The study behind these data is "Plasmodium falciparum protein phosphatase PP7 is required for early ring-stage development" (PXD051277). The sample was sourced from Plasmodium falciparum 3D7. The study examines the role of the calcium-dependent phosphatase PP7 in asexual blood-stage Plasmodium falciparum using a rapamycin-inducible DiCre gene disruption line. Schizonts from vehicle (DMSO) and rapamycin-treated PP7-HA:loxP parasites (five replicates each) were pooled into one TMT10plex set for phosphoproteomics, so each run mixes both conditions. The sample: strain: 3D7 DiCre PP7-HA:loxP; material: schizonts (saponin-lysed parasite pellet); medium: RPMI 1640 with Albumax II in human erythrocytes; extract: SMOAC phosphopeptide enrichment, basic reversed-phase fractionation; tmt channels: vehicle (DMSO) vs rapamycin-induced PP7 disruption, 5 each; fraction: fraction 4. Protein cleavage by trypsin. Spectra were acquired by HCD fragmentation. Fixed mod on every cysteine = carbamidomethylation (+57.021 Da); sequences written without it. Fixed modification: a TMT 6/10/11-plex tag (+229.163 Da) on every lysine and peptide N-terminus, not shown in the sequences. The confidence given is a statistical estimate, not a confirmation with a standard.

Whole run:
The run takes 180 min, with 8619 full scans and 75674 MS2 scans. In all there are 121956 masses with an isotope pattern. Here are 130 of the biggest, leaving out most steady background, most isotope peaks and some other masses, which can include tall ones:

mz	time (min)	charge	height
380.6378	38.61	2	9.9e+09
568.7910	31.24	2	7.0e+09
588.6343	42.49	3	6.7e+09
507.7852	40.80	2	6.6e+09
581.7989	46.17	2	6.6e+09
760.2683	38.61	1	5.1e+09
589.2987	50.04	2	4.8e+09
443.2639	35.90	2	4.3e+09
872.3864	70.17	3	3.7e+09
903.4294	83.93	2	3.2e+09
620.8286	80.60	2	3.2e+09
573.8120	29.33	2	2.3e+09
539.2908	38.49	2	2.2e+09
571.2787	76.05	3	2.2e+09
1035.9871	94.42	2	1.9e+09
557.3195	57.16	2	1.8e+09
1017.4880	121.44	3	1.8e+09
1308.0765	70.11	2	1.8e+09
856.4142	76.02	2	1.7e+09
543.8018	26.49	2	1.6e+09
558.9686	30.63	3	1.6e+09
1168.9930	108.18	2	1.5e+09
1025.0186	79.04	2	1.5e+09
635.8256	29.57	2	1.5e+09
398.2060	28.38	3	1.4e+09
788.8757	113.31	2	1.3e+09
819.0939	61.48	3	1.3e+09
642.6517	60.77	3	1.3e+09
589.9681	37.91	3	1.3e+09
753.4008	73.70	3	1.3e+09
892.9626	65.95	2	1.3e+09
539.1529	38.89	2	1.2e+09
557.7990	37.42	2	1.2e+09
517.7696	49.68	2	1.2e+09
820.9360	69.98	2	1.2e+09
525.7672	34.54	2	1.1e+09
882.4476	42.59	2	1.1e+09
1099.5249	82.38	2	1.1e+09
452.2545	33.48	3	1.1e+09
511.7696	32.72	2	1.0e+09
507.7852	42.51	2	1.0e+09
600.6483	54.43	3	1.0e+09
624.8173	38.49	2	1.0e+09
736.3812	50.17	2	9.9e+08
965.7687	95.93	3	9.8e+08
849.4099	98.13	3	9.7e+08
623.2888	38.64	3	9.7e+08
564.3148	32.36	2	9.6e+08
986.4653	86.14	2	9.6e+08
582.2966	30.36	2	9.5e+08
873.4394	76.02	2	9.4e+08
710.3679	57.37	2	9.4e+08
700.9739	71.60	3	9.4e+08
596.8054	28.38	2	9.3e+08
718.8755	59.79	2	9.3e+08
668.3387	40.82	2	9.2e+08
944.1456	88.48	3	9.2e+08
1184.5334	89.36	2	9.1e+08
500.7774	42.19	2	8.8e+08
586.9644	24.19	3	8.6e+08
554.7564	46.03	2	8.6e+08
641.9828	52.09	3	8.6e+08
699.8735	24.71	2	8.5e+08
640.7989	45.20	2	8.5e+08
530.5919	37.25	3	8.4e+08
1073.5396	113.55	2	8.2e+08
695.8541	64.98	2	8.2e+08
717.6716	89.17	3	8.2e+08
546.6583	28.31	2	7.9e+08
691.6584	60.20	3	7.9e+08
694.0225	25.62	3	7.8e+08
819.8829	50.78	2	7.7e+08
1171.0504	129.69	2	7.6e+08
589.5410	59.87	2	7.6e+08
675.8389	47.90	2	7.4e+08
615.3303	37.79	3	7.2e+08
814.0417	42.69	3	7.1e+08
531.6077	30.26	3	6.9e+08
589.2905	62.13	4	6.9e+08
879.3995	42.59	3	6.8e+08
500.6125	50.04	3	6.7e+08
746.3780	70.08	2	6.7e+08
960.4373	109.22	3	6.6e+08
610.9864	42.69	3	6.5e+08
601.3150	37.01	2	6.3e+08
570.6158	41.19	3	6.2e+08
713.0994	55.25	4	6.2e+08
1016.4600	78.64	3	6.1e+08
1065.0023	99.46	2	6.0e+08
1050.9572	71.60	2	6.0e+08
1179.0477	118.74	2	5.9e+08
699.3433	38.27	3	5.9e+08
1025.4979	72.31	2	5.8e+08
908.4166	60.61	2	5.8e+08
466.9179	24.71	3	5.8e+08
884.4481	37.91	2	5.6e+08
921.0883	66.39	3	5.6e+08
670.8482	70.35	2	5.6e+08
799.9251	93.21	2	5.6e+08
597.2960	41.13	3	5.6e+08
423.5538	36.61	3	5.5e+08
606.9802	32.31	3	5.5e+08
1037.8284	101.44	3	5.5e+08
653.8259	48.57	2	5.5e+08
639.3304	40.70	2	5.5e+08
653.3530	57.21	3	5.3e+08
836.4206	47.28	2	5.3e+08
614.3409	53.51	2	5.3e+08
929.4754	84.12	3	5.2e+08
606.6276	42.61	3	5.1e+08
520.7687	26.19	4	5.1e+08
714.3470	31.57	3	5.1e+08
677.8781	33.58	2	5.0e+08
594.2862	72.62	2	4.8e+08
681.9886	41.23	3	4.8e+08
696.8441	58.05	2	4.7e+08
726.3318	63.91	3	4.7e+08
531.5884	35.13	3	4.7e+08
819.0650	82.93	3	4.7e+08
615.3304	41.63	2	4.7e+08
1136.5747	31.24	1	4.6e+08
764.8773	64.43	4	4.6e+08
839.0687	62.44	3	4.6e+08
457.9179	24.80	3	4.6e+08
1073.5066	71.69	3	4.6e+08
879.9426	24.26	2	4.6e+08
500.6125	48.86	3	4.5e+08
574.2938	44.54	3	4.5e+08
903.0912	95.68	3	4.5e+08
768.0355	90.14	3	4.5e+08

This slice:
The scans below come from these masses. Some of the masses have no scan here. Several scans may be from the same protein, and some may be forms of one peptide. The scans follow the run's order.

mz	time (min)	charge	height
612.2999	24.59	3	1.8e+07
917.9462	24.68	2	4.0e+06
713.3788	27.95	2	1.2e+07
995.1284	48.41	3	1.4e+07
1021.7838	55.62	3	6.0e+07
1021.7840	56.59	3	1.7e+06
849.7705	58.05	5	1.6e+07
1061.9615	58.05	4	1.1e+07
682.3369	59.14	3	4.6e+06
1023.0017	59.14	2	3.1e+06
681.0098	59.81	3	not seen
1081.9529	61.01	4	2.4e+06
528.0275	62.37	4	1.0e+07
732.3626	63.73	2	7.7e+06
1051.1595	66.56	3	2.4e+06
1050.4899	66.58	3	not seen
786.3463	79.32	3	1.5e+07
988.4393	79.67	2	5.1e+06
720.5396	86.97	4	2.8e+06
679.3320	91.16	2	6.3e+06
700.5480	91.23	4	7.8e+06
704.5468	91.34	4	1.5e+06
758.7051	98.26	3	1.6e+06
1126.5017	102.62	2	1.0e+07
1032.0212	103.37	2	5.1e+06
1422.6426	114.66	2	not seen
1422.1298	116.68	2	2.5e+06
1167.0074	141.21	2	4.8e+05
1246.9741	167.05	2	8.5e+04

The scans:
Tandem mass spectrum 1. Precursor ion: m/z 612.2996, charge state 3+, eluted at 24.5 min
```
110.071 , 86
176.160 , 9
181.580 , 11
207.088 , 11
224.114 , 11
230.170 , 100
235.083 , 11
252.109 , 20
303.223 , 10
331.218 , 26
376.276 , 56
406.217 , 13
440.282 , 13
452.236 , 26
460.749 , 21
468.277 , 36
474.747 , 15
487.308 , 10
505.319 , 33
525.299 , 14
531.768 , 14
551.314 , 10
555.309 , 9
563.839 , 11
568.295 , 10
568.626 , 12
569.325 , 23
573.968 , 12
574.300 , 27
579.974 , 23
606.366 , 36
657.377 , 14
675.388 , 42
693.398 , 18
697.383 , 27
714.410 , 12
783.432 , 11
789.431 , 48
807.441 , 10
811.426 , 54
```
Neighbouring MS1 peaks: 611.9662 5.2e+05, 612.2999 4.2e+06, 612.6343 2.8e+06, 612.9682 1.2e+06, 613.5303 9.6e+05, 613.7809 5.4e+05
ID: THTQNHNS(ph)TEK
Match confidence: very likely
Also possible: THTQNHNST(ph)EK (long shot)
Protein: Sentrin-specific protease 1 (PF3D7_1233900, Q8I583)
Fragment matches for the first candidate: 376.276 -> y1, 505.319 -> y2, 606.366 -> y3, 331.218 -> b1, 468.277 -> b2, 569.325 -> b3, 697.383 -> b4, 811.426 -> b5, 406.217 -> b5^2, 474.747 -> b6^2, 531.768 -> b7^2, 487.308 -> y2-H2O, 675.388 -> y4-H3PO4, 789.431 -> y5-H3PO4, 551.314 -> b3-H2O, 303.223 -> a1, 440.282 -> a2, 783.432 -> a5, 224.114 -> internal NH-CO, 252.109 -> internal NH, 110.071 -> H immonium, 230.170 -> intact tag

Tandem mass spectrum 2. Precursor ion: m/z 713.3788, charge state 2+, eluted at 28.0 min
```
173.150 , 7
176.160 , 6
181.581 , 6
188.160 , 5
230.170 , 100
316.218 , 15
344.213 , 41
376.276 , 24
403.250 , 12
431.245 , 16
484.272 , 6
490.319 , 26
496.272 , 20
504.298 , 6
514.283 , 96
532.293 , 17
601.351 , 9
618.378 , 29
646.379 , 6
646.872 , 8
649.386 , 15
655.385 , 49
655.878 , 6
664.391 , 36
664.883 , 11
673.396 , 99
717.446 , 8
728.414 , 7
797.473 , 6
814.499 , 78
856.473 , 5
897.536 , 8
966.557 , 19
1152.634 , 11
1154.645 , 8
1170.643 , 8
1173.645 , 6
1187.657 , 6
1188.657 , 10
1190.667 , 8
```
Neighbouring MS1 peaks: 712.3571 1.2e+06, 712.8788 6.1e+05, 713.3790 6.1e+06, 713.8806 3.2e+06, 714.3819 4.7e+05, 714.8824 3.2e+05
ID: NST(ph)PVQNK
Match confidence: near certain
Protein: Pre-mRNA-splicing factor CEF1, putative (PF3D7_1033600, Q7KQL1)
Fragment matches: 376.276 -> y1, 490.319 -> y2, 618.378 -> y3, 717.446 -> y4, 814.499 -> y5, 344.213 -> b1, 431.245 -> b2, 601.351 -> y3-NH3, 797.473 -> y5-NH3, 897.536 -> y6-H3PO4, 514.283 -> b3-H3PO4, 316.218 -> a1, 403.250 -> a2, 664.391 -> precursor-H3PO4^2, 230.170 -> intact tag

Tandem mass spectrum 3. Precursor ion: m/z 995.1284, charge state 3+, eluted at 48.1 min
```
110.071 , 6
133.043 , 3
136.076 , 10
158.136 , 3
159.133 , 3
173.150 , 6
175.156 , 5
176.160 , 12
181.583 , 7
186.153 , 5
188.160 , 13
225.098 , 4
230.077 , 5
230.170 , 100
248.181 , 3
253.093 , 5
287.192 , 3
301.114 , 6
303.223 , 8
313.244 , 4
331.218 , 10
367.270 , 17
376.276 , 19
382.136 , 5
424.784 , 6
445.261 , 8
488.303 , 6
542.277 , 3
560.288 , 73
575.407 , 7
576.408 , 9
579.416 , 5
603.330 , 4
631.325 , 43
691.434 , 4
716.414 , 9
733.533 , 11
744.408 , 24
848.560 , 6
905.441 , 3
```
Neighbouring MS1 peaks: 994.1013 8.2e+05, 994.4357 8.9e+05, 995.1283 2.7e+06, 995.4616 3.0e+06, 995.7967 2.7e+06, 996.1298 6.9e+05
ID: TNDAICS(ph)NESYNNNNDDKK
Match confidence: toss-up
Also possible: TNDAICSNES(ph)YNNNNDDKK (long shot); TNDAICSNESY(ph)NNNNDDKK (long shot)
Protein: Tripartite motif protein, putative (PF3D7_1307900, Q8IEN6)
Fragment matches for the first candidate: 376.276 -> y1, 733.533 -> y2, 367.270 -> y2^2, 848.560 -> y3, 424.784 -> y3^2, 331.218 -> b1, 445.261 -> b2, 560.288 -> b3, 631.325 -> b4, 744.408 -> b5, 542.277 -> b3-H2O, 303.223 -> a1, 603.330 -> a4, 716.414 -> a5, 230.077 -> internal ND, 301.114 -> internal NDA, 133.043 -> C(cam) immonium, 136.076 -> Y immonium, 230.170 -> intact tag

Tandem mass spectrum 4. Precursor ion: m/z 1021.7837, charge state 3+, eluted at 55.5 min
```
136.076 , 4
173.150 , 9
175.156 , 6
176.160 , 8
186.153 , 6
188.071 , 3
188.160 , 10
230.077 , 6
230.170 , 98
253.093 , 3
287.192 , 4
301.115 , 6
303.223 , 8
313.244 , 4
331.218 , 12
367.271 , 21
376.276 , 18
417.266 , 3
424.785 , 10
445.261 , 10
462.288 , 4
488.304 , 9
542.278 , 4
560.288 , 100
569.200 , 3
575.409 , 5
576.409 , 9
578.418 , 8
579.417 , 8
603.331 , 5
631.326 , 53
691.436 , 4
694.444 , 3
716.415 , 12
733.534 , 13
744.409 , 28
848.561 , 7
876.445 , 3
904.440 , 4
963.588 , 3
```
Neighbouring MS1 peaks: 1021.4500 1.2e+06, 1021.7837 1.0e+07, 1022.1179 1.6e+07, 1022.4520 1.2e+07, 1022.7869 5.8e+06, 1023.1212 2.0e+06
ID: TNDAICS(ph)NES(ph)YNNNNDDKK
Match confidence: toss-up
Also possible: TNDAICS(ph)NESY(ph)NNNNDDKK (long shot); TNDAICSNES(ph)Y(ph)NNNNDDKK (long shot)
Protein: Tripartite motif protein, putative (PF3D7_1307900, Q8IEN6)
Fragment matches for the first candidate: 376.276 -> y1, 733.534 -> y2, 367.271 -> y2^2, 848.561 -> y3, 424.785 -> y3^2, 963.588 -> y4, 331.218 -> b1, 445.261 -> b2, 560.288 -> b3, 631.326 -> b4, 744.409 -> b5, 904.440 -> b6, 542.278 -> b3-H2O, 303.223 -> a1, 417.266 -> a2, 603.331 -> a4, 716.415 -> a5, 876.445 -> a6, 230.077 -> internal ND, 301.115 -> internal NDA, 136.076 -> Y immonium, 230.170 -> intact tag

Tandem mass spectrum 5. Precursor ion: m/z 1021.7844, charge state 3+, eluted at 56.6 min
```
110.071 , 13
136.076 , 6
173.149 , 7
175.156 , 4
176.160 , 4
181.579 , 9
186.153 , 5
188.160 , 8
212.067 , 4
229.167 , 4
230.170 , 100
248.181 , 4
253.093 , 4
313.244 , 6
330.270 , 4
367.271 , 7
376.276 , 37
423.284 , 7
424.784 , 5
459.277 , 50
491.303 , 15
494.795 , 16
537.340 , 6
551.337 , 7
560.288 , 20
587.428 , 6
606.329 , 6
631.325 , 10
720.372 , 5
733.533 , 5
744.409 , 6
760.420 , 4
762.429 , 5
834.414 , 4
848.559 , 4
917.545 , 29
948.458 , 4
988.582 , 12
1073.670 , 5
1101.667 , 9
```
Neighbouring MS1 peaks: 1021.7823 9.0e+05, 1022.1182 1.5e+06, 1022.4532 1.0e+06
ID: TNDAICS(ph)NES(ph)YNNNNDDKK
Match confidence: toss-up
Also possible: TNDAICS(ph)NESY(ph)NNNNDDKK (long shot); TNDAICSNES(ph)Y(ph)NNNNDDKK (long shot)
Protein: Tripartite motif protein, putative (PF3D7_1307900, Q8IEN6)
Fragment matches for the first candidate: 376.276 -> y1, 733.533 -> y2, 367.271 -> y2^2, 848.559 -> y3, 424.784 -> y3^2, 560.288 -> b3, 631.325 -> b4, 744.409 -> b5, 136.076 -> Y immonium, 230.170 -> intact tag

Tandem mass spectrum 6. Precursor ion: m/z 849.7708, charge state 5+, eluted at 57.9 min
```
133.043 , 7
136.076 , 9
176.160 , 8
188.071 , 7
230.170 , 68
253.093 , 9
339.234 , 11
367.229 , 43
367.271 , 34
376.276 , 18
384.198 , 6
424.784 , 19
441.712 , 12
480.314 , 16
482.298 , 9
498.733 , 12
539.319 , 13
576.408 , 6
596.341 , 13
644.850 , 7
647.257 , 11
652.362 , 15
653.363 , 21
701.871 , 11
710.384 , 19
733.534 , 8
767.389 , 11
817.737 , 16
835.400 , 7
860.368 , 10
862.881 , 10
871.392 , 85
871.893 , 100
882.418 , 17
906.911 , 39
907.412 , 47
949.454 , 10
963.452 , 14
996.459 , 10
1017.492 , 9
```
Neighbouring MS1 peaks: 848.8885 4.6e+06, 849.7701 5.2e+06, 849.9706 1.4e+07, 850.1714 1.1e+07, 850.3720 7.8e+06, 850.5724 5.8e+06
ID: HIGDDDNVCRTNDAICS(ph)NES(ph)YNNNNDDKK
Match confidence: toss-up
Also possible: HIGDDDNVCRTNDAICS(ph)NESY(ph)NNNNDDKK (long shot); HIGDDDNVCRTNDAICSNES(ph)Y(ph)NNNNDDKK (long shot)
Protein: Tripartite motif protein, putative (PF3D7_1307900, Q8IEN6)
Fragment matches for the first candidate: 376.276 -> y1, 733.534 -> y2, 367.271 -> y2^2, 424.784 -> y3^2, 482.298 -> y4^2, 539.319 -> y5^2, 596.341 -> y6^2, 653.363 -> y7^2, 710.384 -> y8^2, 367.229 -> b1, 480.314 -> b2, 652.362 -> b4, 767.389 -> b5, 384.198 -> b5^2, 882.418 -> b6, 441.712 -> b6^2, 996.459 -> b7, 498.733 -> b7^2, 871.392 -> b13^2, 906.911 -> b14^2, 963.452 -> b15^2, 644.850 -> y7-NH3^2, 701.871 -> y8-NH3^2, 862.881 -> b13-NH3^2, 339.234 -> a1, 133.043 -> C(cam) immonium, 136.076 -> Y immonium, 230.170 -> intact tag, 871.893 -> b13^2+i, 907.412 -> b14^2+i

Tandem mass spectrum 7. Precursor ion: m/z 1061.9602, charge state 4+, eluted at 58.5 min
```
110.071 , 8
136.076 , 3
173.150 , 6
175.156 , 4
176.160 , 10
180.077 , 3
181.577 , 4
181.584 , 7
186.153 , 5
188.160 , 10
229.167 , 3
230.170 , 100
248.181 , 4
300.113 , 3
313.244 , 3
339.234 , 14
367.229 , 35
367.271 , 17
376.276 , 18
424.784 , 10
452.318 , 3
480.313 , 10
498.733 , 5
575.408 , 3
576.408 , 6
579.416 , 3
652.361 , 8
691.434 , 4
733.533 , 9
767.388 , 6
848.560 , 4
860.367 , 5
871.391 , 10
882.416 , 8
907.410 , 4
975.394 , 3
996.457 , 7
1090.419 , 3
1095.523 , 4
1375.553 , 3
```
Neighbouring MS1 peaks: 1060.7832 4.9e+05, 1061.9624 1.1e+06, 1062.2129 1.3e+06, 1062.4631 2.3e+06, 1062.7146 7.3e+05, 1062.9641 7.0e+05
ID: HIGDDDNVCRTNDAICS(ph)NES(ph)YNNNNDDKK
Match confidence: toss-up
Also possible: HIGDDDNVCRTNDAICS(ph)NESY(ph)NNNNDDKK (long shot); HIGDDDNVCRTNDAICSNES(ph)Y(ph)NNNNDDKK (long shot)
Protein: Tripartite motif protein, putative (PF3D7_1307900, Q8IEN6)
Fragment matches for the first candidate: 376.276 -> y1, 733.533 -> y2, 367.271 -> y2^2, 848.560 -> y3, 424.784 -> y3^2, 367.229 -> b1, 480.313 -> b2, 652.361 -> b4, 767.388 -> b5, 882.416 -> b6, 996.457 -> b7, 498.733 -> b7^2, 1095.523 -> b8, 871.391 -> b13^2, 339.234 -> a1, 452.318 -> a2, 110.071 -> H immonium, 136.076 -> Y immonium, 230.170 -> intact tag

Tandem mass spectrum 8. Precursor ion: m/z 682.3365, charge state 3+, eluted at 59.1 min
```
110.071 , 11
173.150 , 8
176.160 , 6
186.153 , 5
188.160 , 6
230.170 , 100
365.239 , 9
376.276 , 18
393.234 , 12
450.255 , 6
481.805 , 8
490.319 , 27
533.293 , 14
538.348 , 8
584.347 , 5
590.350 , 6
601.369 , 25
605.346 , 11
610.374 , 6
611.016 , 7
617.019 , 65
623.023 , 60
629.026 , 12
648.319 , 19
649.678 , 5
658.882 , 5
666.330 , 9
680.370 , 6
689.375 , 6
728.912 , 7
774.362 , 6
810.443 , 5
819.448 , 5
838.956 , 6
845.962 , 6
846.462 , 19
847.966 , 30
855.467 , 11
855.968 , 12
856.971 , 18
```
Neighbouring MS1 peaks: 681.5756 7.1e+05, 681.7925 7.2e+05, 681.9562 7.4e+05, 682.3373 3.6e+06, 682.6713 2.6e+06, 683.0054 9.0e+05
ID: YGT(ph)DGS(ph)IKDNK
Match confidence: near certain
Protein: Tripartite motif protein, putative (PF3D7_1307900, Q8IEN6)
Fragment matches: 376.276 -> y1, 490.319 -> y2, 605.346 -> y3, 481.805 -> y4^2, 538.348 -> y5^2, 393.234 -> b1, 450.255 -> b2, 601.369 -> y7-H3PO4^2, 658.882 -> y8-H3PO4^2, 533.293 -> b3-H3PO4, 648.319 -> b4-H3PO4, 365.239 -> a1, 649.678 -> precursor-H3PO4^3, 230.170 -> intact tag

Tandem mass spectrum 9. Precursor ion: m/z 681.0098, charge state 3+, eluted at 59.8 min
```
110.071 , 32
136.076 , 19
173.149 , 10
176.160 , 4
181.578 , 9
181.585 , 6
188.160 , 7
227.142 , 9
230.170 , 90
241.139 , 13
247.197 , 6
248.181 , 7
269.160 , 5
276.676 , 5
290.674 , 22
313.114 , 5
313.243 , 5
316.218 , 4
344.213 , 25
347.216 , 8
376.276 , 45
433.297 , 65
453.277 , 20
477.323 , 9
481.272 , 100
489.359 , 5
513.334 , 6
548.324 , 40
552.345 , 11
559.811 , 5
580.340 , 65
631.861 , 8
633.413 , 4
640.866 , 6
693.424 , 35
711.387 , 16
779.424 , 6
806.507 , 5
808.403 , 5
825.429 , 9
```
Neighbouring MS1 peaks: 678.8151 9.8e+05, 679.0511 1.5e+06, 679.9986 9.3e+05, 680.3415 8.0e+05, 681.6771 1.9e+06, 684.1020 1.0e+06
ID: NHVILS(ph)NENYDGK
Match confidence: near certain
Protein: Sentrin-specific protease 1 (PF3D7_1233900, Q8I583)
Fragment matches: 376.276 -> y1, 433.297 -> y2, 548.324 -> y3, 711.387 -> y4, 825.429 -> y5, 344.213 -> b1, 481.272 -> b2, 241.139 -> b2^2, 580.340 -> b3, 290.674 -> b3^2, 693.424 -> b4, 347.216 -> b4^2, 806.507 -> b5, 808.403 -> y5-NH3, 559.811 -> b8-H3PO4^2, 316.218 -> a1, 453.277 -> a2, 552.345 -> a3, 110.071 -> H immonium, 136.076 -> Y immonium, 230.170 -> intact tag

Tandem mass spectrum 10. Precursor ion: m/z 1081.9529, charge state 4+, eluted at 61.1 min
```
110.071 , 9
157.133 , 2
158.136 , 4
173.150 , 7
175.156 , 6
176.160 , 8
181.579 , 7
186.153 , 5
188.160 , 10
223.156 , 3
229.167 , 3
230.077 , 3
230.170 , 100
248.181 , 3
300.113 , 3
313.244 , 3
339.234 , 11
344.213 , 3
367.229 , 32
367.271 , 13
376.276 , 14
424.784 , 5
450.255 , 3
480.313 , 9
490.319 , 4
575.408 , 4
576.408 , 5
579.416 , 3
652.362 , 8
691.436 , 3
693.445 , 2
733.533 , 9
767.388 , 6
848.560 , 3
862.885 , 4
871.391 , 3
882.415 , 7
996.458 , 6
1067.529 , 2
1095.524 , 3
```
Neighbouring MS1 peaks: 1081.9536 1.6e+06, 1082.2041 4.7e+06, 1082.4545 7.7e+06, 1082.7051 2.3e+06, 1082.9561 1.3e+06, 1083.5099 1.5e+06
ID: HIGDDDNVCRTNDAICS(ph)NES(ph)Y(ph)NNNNDDKK
Match confidence: likely
Also possible: HIGDDDNVCRT(ph)NDAICS(ph)NES(ph)YNNNNDDKK (long shot)
Protein: Tripartite motif protein, putative (PF3D7_1307900, Q8IEN6), if the peptide is right
Fragment matches for the first candidate: 376.276 -> y1, 733.533 -> y2, 367.271 -> y2^2, 848.560 -> y3, 424.784 -> y3^2, 367.229 -> b1, 480.313 -> b2, 652.362 -> b4, 767.388 -> b5, 882.415 -> b6, 996.458 -> b7, 1095.524 -> b8, 871.391 -> b13^2, 862.885 -> b13-NH3^2, 339.234 -> a1, 1067.529 -> a8, 230.077 -> internal DN, 110.071 -> H immonium, 230.170 -> intact tag

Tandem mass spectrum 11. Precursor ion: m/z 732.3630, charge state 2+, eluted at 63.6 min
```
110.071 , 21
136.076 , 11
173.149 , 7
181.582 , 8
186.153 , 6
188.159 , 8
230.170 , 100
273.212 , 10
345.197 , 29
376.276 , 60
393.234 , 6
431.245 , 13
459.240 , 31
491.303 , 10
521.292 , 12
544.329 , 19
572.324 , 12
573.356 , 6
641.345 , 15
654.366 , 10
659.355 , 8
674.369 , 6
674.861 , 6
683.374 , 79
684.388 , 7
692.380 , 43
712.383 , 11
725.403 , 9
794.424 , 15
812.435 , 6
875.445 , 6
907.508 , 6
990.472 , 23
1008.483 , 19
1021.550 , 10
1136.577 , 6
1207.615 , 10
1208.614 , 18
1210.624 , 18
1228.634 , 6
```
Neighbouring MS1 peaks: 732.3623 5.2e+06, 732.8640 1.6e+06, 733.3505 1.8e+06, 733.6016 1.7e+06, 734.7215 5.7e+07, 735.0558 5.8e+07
ID: DNIS(ph)AYDK
Match confidence: near certain
Protein: Sentrin-specific protease 1 (PF3D7_1233900, Q8I583)
Fragment matches: 376.276 -> y1, 491.303 -> y2, 654.366 -> y3, 725.403 -> y4, 345.197 -> b1, 459.240 -> b2, 572.324 -> b3, 794.424 -> y5-H3PO4, 907.508 -> y6-H3PO4, 1021.550 -> y7-H3PO4, 641.345 -> b4-H3PO4, 712.383 -> b5-H3PO4, 875.445 -> b6-H3PO4, 990.472 -> b7-H3PO4, 431.245 -> a2, 544.329 -> a3, 683.374 -> precursor-H3PO4^2, 136.076 -> Y immonium, 230.170 -> intact tag

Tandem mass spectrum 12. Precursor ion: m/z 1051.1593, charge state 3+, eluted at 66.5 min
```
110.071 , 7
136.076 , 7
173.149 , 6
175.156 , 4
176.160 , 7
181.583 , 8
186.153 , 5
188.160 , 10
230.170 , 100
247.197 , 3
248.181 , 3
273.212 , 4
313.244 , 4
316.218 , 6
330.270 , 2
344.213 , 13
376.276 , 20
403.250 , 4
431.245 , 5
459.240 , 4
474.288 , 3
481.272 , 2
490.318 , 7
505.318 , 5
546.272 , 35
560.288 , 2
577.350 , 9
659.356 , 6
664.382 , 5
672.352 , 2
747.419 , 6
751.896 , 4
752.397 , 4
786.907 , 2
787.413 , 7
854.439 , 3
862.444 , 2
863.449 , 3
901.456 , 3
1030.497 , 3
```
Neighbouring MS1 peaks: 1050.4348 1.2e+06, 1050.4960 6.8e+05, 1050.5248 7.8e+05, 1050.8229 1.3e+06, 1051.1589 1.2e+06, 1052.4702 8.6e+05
ID: NSDIQNEKDSYVEY(ph)DM(ox)SSNK picked at isotope +2
Match confidence: toss-up
Also possible: NSDIQNEKDS(ph)YVEYDM(ox)SSNK picked at isotope +2 (long shot); NSDIQNEKDSY(ph)VEYDM(ox)SSNK picked at isotope +2 (long shot)
Protein: Sentrin-specific protease 1 (PF3D7_1233900, Q8I583)
Fragment matches for the first candidate: 376.276 -> y1, 490.318 -> y2, 577.350 -> y3, 664.382 -> y4, 344.213 -> b1, 431.245 -> b2, 546.272 -> b3, 659.356 -> b4, 787.413 -> b5, 901.456 -> b6, 1030.497 -> b7, 751.896 -> b9^2, 747.419 -> y5-CH4SO, 862.444 -> y6-CH4SO, 316.218 -> a1, 403.250 -> a2, 136.076 -> Y immonium, 230.170 -> intact tag, 752.397 -> b9^2+i, 863.449 -> y6-CH4SO+i

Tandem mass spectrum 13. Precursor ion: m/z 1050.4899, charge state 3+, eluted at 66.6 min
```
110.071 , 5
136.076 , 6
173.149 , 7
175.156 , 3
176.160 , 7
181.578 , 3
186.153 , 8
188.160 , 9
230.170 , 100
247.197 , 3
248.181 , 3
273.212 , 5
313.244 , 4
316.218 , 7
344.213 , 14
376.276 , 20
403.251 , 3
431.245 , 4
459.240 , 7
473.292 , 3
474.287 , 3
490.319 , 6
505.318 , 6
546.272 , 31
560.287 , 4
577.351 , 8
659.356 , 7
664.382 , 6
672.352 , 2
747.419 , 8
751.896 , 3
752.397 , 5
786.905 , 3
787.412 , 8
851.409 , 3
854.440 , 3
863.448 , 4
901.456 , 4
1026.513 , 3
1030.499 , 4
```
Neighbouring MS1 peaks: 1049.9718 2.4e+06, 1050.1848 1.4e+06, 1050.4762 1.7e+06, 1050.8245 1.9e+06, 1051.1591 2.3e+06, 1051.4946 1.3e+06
ID: NSDIQNEKDSYVEY(ph)DM(ox)SSNK
Match confidence: toss-up
Also possible: NSDIQNEKDS(ph)YVEYDM(ox)SSNK (long shot); NSDIQNEKDSY(ph)VEYDM(ox)SSNK (long shot)
Protein: Sentrin-specific protease 1 (PF3D7_1233900, Q8I583)
Fragment matches for the first candidate: 376.276 -> y1, 490.319 -> y2, 577.351 -> y3, 664.382 -> y4, 344.213 -> b1, 431.245 -> b2, 546.272 -> b3, 659.356 -> b4, 787.412 -> b5, 901.456 -> b6, 1030.499 -> b7, 751.896 -> b9^2, 473.292 -> y2-NH3, 747.419 -> y5-CH4SO, 786.905 -> b10-NH3^2, 316.218 -> a1, 403.251 -> a2, 136.076 -> Y immonium, 230.170 -> intact tag, 752.397 -> b9^2+i

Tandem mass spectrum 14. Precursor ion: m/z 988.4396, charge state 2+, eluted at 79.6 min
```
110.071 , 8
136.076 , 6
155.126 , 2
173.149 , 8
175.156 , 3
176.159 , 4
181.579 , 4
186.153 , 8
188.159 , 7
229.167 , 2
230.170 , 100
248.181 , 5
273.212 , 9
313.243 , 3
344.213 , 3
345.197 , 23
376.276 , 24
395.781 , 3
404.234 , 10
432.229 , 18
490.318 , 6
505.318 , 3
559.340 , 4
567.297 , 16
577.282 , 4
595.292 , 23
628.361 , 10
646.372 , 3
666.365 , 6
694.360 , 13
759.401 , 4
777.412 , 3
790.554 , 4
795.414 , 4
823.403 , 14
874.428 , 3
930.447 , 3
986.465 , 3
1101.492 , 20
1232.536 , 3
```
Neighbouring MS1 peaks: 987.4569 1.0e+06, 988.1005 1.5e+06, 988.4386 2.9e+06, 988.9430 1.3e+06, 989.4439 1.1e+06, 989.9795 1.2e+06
ID: DSYVEYDMSS(ph)NK
Match confidence: likely
Also possible: DSYVEYDMS(ph)SNK (long shot)
Protein: Sentrin-specific protease 1 (PF3D7_1233900, Q8I583)
Fragment matches for the first candidate: 376.276 -> y1, 490.318 -> y2, 345.197 -> b1, 432.229 -> b2, 595.292 -> b3, 694.360 -> b4, 823.403 -> b5, 986.465 -> b6, 1101.492 -> b7, 1232.536 -> b8, 559.340 -> y3-H3PO4, 646.372 -> y4-H3PO4, 777.412 -> y5-H3PO4, 577.282 -> b3-H2O, 404.234 -> a2, 567.297 -> a3, 666.365 -> a4, 136.076 -> Y immonium, 230.170 -> intact tag

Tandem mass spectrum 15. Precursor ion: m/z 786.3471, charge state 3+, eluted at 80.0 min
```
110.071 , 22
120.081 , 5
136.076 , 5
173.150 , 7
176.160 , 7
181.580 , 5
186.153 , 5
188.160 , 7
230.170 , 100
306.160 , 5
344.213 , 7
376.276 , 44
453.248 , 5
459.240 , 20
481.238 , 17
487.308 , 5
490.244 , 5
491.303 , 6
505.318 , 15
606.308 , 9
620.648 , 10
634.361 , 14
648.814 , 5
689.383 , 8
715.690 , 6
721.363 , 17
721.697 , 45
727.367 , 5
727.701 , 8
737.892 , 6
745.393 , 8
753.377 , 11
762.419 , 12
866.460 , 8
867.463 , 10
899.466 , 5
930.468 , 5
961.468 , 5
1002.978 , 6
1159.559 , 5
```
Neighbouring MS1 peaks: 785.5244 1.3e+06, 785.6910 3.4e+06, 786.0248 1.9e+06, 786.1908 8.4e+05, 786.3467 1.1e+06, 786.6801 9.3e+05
ID: NDFFLHS(ph)S(ph)DEERDK
Match confidence: near certain
Protein: Sentrin-specific protease 1 (PF3D7_1233900, Q8I583)
Fragment matches: 376.276 -> y1, 491.303 -> y2, 453.248 -> y5^2, 344.213 -> b1, 459.240 -> b2, 606.308 -> b3, 753.377 -> b4, 866.460 -> b5, 110.071 -> H immonium, 120.081 -> F immonium, 230.170 -> intact tag

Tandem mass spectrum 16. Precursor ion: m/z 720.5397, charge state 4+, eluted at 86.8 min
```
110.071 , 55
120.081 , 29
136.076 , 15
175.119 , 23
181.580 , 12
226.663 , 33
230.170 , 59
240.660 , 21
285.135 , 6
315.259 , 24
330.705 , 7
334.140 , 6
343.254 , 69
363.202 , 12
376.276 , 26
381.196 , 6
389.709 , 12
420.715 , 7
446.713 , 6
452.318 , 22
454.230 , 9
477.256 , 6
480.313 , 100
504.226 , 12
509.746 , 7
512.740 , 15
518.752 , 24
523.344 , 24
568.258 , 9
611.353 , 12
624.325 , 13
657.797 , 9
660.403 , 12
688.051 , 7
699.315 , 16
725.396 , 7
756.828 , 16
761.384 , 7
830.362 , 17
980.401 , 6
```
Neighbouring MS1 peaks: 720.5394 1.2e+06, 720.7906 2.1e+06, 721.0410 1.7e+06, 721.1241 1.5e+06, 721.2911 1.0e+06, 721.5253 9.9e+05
ID: LHMNDS(ph)DFDT(ph)YDEEHFYRR
Match confidence: near certain
Protein: Tripartite motif protein, putative (PF3D7_1307900, Q8IEN6)
Fragment matches: 175.119 -> y1, 389.709 -> y5^2, 454.230 -> y6^2, 518.752 -> y7^2, 657.797 -> y9^2, 343.254 -> b1, 480.313 -> b2, 240.660 -> b2^2, 611.353 -> b3, 725.396 -> b4, 363.202 -> b4^2, 420.715 -> b5^2, 477.256 -> y3-NH3, 624.325 -> y4-NH3, 761.384 -> y5-NH3, 381.196 -> y5-NH3^2, 509.746 -> y7-H2O^2, 699.315 -> y10-H3PO4^2, 756.828 -> y11-H3PO4^2, 830.362 -> y12-H3PO4^2, 512.740 -> b7-H3PO4^2, 315.259 -> a1, 452.318 -> a2, 285.135 -> internal HF, 110.071 -> H immonium, 120.081 -> F immonium, 136.076 -> Y immonium, 230.170 -> intact tag

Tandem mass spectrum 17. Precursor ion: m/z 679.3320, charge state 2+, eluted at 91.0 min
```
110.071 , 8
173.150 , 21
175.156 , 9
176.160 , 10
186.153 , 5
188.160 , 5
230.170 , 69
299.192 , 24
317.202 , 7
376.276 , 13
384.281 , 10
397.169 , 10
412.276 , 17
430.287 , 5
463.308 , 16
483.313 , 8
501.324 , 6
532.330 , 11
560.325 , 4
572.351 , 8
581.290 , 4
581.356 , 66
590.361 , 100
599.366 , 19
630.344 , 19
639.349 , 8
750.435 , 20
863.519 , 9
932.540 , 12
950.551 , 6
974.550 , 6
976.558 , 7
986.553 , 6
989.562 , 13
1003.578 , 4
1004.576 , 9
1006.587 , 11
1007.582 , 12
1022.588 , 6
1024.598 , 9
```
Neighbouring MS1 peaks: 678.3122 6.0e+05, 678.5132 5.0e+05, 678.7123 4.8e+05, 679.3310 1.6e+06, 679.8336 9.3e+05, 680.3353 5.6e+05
ID: S(ph)IAFS(ph)SK
Match confidence: very likely
Protein: Pre-mRNA-splicing factor CEF1, putative (PF3D7_1033600, Q7KQL1)
Fragment matches: 376.276 -> y1, 463.308 -> y2, 397.169 -> b1, 581.290 -> b3, 532.330 -> y3-H3PO4, 750.435 -> y5-H3PO4, 863.519 -> y6-H3PO4, 412.276 -> b2-H3PO4, 483.313 -> b3-H3PO4, 630.344 -> precursor-H3PO4^2, 230.170 -> intact tag

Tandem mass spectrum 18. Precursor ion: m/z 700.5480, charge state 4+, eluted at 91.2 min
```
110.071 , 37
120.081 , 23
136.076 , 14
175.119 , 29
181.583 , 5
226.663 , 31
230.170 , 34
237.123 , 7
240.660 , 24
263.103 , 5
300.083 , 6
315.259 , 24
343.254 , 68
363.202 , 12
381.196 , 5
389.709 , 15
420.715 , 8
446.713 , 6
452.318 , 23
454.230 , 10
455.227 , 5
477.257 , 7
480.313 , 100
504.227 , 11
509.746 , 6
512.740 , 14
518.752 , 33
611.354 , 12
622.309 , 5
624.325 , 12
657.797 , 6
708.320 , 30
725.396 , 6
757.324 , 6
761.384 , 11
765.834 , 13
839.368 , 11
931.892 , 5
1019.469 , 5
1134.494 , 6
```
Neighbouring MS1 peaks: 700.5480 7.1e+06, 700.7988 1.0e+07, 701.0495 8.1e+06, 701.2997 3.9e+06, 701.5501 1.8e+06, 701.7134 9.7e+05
Against scan 16, this peptide measures about 79.97 Da lighter. Recurring here: that scan's b4, b4^2, b5^2, y1, y5^2, y6^2, y7^2 and y9^2.
ID: LHMNDS(ph)DFDTYDEEHFYRR
Match confidence: near certain
Protein: Tripartite motif protein, putative (PF3D7_1307900, Q8IEN6)
Fragment matches: 175.119 -> y1, 389.709 -> y5^2, 454.230 -> y6^2, 518.752 -> y7^2, 657.797 -> y9^2, 708.320 -> y10^2, 765.834 -> y11^2, 839.368 -> y12^2, 343.254 -> b1, 480.313 -> b2, 240.660 -> b2^2, 611.354 -> b3, 725.396 -> b4, 363.202 -> b4^2, 420.715 -> b5^2, 477.257 -> y3-NH3, 624.325 -> y4-NH3, 761.384 -> y5-NH3, 381.196 -> y5-NH3^2, 1019.469 -> y7-NH3, 509.746 -> y7-H2O^2, 1134.494 -> y8-NH3, 757.324 -> y11-NH3^2, 455.227 -> b6-H3PO4^2, 512.740 -> b7-H3PO4^2, 315.259 -> a1, 452.318 -> a2, 263.103 -> internal DF, 110.071 -> H immonium, 120.081 -> F immonium, 136.076 -> Y immonium, 230.170 -> intact tag

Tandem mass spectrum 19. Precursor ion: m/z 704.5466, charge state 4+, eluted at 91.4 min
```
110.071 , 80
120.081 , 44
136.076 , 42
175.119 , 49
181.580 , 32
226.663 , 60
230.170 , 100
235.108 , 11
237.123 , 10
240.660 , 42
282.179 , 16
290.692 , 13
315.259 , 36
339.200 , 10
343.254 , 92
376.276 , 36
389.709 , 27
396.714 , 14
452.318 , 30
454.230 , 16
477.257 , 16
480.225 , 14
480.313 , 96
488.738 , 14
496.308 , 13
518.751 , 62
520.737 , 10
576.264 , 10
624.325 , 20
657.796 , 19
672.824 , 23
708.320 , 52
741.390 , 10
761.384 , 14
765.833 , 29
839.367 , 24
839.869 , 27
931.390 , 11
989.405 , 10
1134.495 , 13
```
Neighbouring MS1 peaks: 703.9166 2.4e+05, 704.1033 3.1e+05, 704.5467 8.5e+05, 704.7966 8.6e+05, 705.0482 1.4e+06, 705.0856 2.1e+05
Compared with scan 18, this peptide measures about 15.99 Da heavier. The peaks in common include that scan's y1, y5^2, y6^2, y7^2, y9^2, y10^2, y11^2 and y12^2. Shifted by that mass: scan 18's b4 to 741.390.
ID: LHM(ox)NDS(ph)DFDTYDEEHFYRR
Match confidence: near certain
Protein: Tripartite motif protein, putative (PF3D7_1307900, Q8IEN6)
Fragment matches: 175.119 -> y1, 389.709 -> y5^2, 454.230 -> y6^2, 518.751 -> y7^2, 576.264 -> y8^2, 657.796 -> y9^2, 708.320 -> y10^2, 765.833 -> y11^2, 839.367 -> y12^2, 343.254 -> b1, 480.313 -> b2, 240.660 -> b2^2, 741.390 -> b4, 477.257 -> y3-NH3, 624.325 -> y4-NH3, 761.384 -> y5-NH3, 1134.495 -> y8-NH3, 931.390 -> y14-H3PO4^2, 520.737 -> b7-H3PO4^2, 315.259 -> a1, 452.318 -> a2, 110.071 -> H immonium, 120.081 -> F immonium, 136.076 -> Y immonium, 230.170 -> intact tag, 839.869 -> y12^2+i

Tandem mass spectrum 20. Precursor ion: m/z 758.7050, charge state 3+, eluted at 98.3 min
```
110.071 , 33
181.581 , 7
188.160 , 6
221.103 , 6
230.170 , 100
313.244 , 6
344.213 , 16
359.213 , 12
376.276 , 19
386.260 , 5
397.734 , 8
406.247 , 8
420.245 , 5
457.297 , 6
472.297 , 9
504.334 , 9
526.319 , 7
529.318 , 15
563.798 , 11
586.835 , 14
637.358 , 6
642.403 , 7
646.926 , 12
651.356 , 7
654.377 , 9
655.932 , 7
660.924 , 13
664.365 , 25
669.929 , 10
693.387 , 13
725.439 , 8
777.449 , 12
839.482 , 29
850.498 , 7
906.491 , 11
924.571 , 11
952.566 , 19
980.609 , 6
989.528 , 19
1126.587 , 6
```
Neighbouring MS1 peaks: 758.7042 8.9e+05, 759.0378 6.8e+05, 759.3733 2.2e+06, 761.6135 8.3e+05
ID: EIGIT(ph)NIHT(ph)EICQK
Match confidence: near certain
Protein: Tripartite motif protein, putative (PF3D7_1307900, Q8IEN6)
Fragment matches: 376.276 -> y1, 504.334 -> y2, 664.365 -> y3, 777.449 -> y4, 906.491 -> y5, 359.213 -> b1, 472.297 -> b2, 529.318 -> b3, 642.403 -> b4, 989.528 -> y6-H3PO4, 1126.587 -> y7-H3PO4, 563.798 -> y7-H3PO4^2, 725.439 -> b5-H3PO4, 839.482 -> b6-H3PO4, 952.566 -> b7-H3PO4, 110.071 -> H immonium, 230.170 -> intact tag

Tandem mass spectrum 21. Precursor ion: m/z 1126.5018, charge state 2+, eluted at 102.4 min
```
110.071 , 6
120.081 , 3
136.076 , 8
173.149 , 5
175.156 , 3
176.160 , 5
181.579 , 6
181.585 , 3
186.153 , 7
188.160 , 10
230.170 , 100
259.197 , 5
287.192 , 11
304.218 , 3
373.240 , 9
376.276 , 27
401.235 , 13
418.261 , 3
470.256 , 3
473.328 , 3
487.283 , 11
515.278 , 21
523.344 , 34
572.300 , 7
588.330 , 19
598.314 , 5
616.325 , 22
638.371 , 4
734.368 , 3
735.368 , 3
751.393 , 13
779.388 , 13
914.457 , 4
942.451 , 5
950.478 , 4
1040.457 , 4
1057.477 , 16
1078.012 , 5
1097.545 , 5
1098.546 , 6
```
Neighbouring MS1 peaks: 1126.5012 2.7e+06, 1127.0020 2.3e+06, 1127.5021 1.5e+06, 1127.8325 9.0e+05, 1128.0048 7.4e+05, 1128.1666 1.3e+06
ID: GNNTYYDFS(ph)ENDFK
Match confidence: near certain
Protein: Sentrin-specific protease 1 (PF3D7_1233900, Q8I583)
Fragment matches: 376.276 -> y1, 523.344 -> y2, 638.371 -> y3, 287.192 -> b1, 401.235 -> b2, 515.278 -> b3, 616.325 -> b4, 779.388 -> b5, 942.451 -> b6, 1057.477 -> b7, 950.478 -> y6-H3PO4, 1097.545 -> y7-H3PO4, 598.314 -> b4-H2O, 1040.457 -> b7-NH3, 259.197 -> a1, 373.240 -> a2, 487.283 -> a3, 588.330 -> a4, 751.393 -> a5, 914.457 -> a6, 120.081 -> F immonium, 136.076 -> Y immonium, 230.170 -> intact tag, 1098.546 -> y7-H3PO4+i

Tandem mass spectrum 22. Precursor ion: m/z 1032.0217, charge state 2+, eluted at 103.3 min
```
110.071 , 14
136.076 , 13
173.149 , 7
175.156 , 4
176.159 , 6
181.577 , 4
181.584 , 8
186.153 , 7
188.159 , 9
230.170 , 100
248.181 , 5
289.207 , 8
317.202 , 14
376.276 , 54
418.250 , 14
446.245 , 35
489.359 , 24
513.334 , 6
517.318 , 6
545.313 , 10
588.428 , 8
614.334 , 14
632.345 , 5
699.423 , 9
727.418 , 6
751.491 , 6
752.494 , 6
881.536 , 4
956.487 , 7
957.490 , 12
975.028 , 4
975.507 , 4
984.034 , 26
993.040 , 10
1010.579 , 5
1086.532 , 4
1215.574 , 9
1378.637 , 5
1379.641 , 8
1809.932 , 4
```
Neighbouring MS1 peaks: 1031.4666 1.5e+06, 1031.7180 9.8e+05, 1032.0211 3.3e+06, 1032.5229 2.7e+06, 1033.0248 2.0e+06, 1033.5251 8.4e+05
ID: SEVS(ph)INDEEYVLK
Match confidence: near certain
Protein: Sentrin-specific protease 1 (PF3D7_1233900, Q8I583)
Fragment matches: 376.276 -> y1, 489.359 -> y2, 588.428 -> y3, 751.491 -> y4, 317.202 -> b1, 446.245 -> b2, 545.313 -> b3, 614.334 -> b4-H3PO4, 727.418 -> b5-H3PO4, 956.487 -> b7-H3PO4, 289.207 -> a1, 418.250 -> a2, 517.318 -> a3, 136.076 -> Y immonium, 230.170 -> intact tag

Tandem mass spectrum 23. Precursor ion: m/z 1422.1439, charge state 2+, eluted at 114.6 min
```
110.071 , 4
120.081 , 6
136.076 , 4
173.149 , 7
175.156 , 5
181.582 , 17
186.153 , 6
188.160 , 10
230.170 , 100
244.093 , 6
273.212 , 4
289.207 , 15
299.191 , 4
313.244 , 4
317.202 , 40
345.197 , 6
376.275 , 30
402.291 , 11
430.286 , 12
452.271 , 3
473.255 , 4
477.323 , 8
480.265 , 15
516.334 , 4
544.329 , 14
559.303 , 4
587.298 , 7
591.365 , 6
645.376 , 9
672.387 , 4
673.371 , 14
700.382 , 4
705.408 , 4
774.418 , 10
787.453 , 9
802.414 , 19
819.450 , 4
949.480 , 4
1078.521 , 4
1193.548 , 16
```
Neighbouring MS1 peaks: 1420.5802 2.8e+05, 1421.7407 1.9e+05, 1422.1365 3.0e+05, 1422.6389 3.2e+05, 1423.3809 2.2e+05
ID: SINEEFEDMYGEAS(ph)LNNNTK
Match confidence: toss-up
Also possible: SINEEFEDMY(ph)GEASLNNNTK (toss-up)
Protein: Pre-mRNA-splicing factor CEF1, putative (PF3D7_1033600, Q7KQL1)
Fragment matches for the first candidate: 376.275 -> y1, 477.323 -> y2, 591.365 -> y3, 705.408 -> y4, 819.450 -> y5, 317.202 -> b1, 430.286 -> b2, 544.329 -> b3, 673.371 -> b4, 802.414 -> b5, 949.480 -> b6, 1078.521 -> b7, 1193.548 -> b8, 289.207 -> a1, 402.291 -> a2, 516.334 -> a3, 645.376 -> a4, 774.418 -> a5, 244.093 -> internal NE, 120.081 -> F immonium, 136.076 -> Y immonium, 230.170 -> intact tag

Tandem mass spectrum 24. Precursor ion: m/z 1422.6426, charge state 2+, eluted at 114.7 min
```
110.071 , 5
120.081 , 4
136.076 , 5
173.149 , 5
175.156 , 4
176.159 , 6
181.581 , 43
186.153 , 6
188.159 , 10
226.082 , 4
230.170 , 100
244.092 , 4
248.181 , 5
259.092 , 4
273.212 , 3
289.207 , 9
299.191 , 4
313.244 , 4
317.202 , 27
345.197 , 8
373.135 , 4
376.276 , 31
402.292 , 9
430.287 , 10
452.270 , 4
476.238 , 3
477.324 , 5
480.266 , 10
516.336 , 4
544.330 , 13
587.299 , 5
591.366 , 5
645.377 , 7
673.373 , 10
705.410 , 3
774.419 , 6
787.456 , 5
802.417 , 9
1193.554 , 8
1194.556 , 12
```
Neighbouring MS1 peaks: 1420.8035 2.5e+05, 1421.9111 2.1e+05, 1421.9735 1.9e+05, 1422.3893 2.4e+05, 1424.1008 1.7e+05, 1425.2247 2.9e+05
ID: SINEEFEDMYGEAS(ph)LNNNTK picked at isotope +1
Match confidence: toss-up
Also possible: SINEEFEDMY(ph)GEASLNNNTK picked at isotope +1 (long shot)
Protein: Pre-mRNA-splicing factor CEF1, putative (PF3D7_1033600, Q7KQL1)
Fragment matches for the first candidate: 376.276 -> y1, 477.324 -> y2, 591.366 -> y3, 705.410 -> y4, 317.202 -> b1, 430.287 -> b2, 544.330 -> b3, 673.373 -> b4, 802.417 -> b5, 1193.554 -> b8, 289.207 -> a1, 402.292 -> a2, 516.336 -> a3, 645.377 -> a4, 774.419 -> a5, 373.135 -> internal NEE, 120.081 -> F immonium, 136.076 -> Y immonium, 230.170 -> intact tag, 1194.556 -> b8+i

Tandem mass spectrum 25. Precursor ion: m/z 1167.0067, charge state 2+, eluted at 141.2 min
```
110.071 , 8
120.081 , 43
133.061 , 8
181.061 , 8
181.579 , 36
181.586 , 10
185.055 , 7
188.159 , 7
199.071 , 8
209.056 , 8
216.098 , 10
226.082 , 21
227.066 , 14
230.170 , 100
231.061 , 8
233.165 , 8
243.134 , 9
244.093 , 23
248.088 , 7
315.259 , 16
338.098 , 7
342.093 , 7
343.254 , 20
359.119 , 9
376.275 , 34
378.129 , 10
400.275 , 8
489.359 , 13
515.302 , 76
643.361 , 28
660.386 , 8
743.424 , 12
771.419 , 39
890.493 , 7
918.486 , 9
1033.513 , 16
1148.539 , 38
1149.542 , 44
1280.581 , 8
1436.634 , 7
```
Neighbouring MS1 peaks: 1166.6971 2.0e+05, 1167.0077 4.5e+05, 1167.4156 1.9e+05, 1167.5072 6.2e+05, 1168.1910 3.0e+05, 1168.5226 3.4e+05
ID: LGDQQFDDMSSFLENEDN
Match confidence: near certain
Protein: SAM-dependent RNA methyltransferase, putative (PF3D7_1332500, Q8IE03)
Fragment matches: 133.061 -> y1, 248.088 -> y2, 343.254 -> b1, 400.275 -> b2, 515.302 -> b3, 643.361 -> b4, 771.419 -> b5, 918.486 -> b6, 1033.513 -> b7, 1148.539 -> b8, 231.061 -> y2-NH3, 359.119 -> y3-H2O, 315.259 -> a1, 743.424 -> a5, 890.493 -> a6, 216.098 -> internal DQ-CO, 243.134 -> internal LE, 244.093 -> internal DQ, 378.129 -> internal FDD, 120.081 -> F immonium, 230.170 -> intact tag, 1149.542 -> b8+i

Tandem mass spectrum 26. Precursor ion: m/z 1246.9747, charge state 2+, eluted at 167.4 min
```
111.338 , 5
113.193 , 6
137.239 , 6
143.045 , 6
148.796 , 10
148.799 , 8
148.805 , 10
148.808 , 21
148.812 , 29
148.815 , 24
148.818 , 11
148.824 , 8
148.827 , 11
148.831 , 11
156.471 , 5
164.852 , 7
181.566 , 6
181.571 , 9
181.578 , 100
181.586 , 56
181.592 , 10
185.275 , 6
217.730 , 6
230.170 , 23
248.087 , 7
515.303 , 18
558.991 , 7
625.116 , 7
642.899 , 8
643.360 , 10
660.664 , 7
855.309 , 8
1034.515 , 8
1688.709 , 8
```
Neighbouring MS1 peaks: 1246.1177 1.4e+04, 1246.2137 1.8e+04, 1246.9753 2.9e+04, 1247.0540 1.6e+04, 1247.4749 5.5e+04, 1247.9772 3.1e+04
Against scan 25, this peptide measures about 159.94 Da heavier. Shared peaks include that scan's b3, b4 and y2.
ID: LGDQQFDDMS(ph)S(ph)FLENEDN
Match confidence: toss-up
Protein: SAM-dependent RNA methyltransferase, putative (PF3D7_1332500, Q8IE03), if the peptide is right
Fragment matches: 248.087 -> y2, 515.303 -> b3, 643.360 -> b4, 230.170 -> intact tag

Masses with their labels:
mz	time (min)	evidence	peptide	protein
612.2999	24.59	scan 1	THTQNHNS(ph)TEK (site uncertain)	Sentrin-specific protease 1 (Q8I583)
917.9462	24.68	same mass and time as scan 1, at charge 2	THTQNHNS(ph)TEK (site uncertain)	Sentrin-specific protease 1 (Q8I583)
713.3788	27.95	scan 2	NST(ph)PVQNK	Pre-mRNA-splicing factor CEF1, putative (Q7KQL1)
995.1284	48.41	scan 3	TNDAICS(ph)NESYNNNNDDKK (site uncertain)	Tripartite motif protein, putative (Q8IEN6)
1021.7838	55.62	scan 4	TNDAICS(ph)NES(ph)YNNNNDDKK (site uncertain)	Tripartite motif protein, putative (Q8IEN6)
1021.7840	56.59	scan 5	TNDAICS(ph)NES(ph)YNNNNDDKK (site uncertain)	Tripartite motif protein, putative (Q8IEN6)
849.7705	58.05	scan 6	HIGDDDNVCRTNDAICS(ph)NES(ph)YNNNNDDKK (site uncertain)	Tripartite motif protein, putative (Q8IEN6)
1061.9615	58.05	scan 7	HIGDDDNVCRTNDAICS(ph)NES(ph)YNNNNDDKK (site uncertain)	Tripartite motif protein, putative (Q8IEN6)
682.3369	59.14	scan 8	YGT(ph)DGS(ph)IKDNK	Tripartite motif protein, putative (Q8IEN6)
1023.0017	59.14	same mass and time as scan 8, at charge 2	YGT(ph)DGS(ph)IKDNK	Tripartite motif protein, putative (Q8IEN6)
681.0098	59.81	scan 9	NHVILS(ph)NENYDGK	Sentrin-specific protease 1 (Q8I583)
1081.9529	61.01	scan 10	HIGDDDNVCRTNDAICS(ph)NES(ph)Y(ph)NNNNDDKK (uncertain)	Tripartite motif protein, putative (Q8IEN6), if the peptide is right
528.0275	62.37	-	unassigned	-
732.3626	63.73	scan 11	DNIS(ph)AYDK	Sentrin-specific protease 1 (Q8I583)
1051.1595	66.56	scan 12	NSDIQNEKDSYVEY(ph)DM(ox)SSNK picked at isotope +2 (site uncertain)	Sentrin-specific protease 1 (Q8I583)
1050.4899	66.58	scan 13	NSDIQNEKDSYVEY(ph)DM(ox)SSNK (site uncertain)	Sentrin-specific protease 1 (Q8I583)
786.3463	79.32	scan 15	NDFFLHS(ph)S(ph)DEERDK	Sentrin-specific protease 1 (Q8I583)
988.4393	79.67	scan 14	DSYVEYDMSS(ph)NK (site uncertain)	Sentrin-specific protease 1 (Q8I583)
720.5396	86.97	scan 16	LHMNDS(ph)DFDT(ph)YDEEHFYRR	Tripartite motif protein, putative (Q8IEN6)
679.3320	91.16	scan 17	S(ph)IAFS(ph)SK	Pre-mRNA-splicing factor CEF1, putative (Q7KQL1)
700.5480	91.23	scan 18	LHMNDS(ph)DFDTYDEEHFYRR	Tripartite motif protein, putative (Q8IEN6)
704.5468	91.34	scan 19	LHM(ox)NDS(ph)DFDTYDEEHFYRR	Tripartite motif protein, putative (Q8IEN6)
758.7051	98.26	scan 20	EIGIT(ph)NIHT(ph)EICQK	Tripartite motif protein, putative (Q8IEN6)
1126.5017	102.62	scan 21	GNNTYYDFS(ph)ENDFK	Sentrin-specific protease 1 (Q8I583)
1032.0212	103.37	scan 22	SEVS(ph)INDEEYVLK	Sentrin-specific protease 1 (Q8I583)
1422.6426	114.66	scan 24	SINEEFEDMYGEAS(ph)LNNNTK picked at isotope +1 (site uncertain)	Pre-mRNA-splicing factor CEF1, putative (Q7KQL1)
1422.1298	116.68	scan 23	SINEEFEDMYGEAS(ph)LNNNTK (site uncertain)	Pre-mRNA-splicing factor CEF1, putative (Q7KQL1)
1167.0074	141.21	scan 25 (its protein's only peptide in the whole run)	LGDQQFDDMSSFLENEDN	SAM-dependent RNA methyltransferase, putative (Q8IE03) (rests on one peptide)
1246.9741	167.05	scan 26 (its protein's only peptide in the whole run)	LGDQQFDDMS(ph)S(ph)FLENEDN (uncertain)	SAM-dependent RNA methyltransferase, putative (Q8IE03), if the peptide is right (rests on one peptide)

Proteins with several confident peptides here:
- Scans 1, 9, 11, 12, 13, 14, 15, 21 and 22: 8 peptides of Sentrin-specific protease 1 (PF3D7_1233900, Q8I583). These scans cover residues 48-60, 195-202, 256-269, 433-446, 461-473, 506-516 and 566-585 of its 1026 residues.
- Scans 2, 17, 23 and 24: 3 peptides of Pre-mRNA-splicing factor CEF1, putative (PF3D7_1033600, Q7KQL1). These scans cover residues 376-382, 677-684 and 701-720 of its 915 residues.
- Scans 3, 4, 5, 6, 7, 8, 16, 18, 19 and 20: 5 peptides of Tripartite motif protein, putative (PF3D7_1307900, Q8IEN6). These scans cover residues 406-424, 466-476, 521-549 and 624-637 of its 886 residues. Scan 10 may belong here too.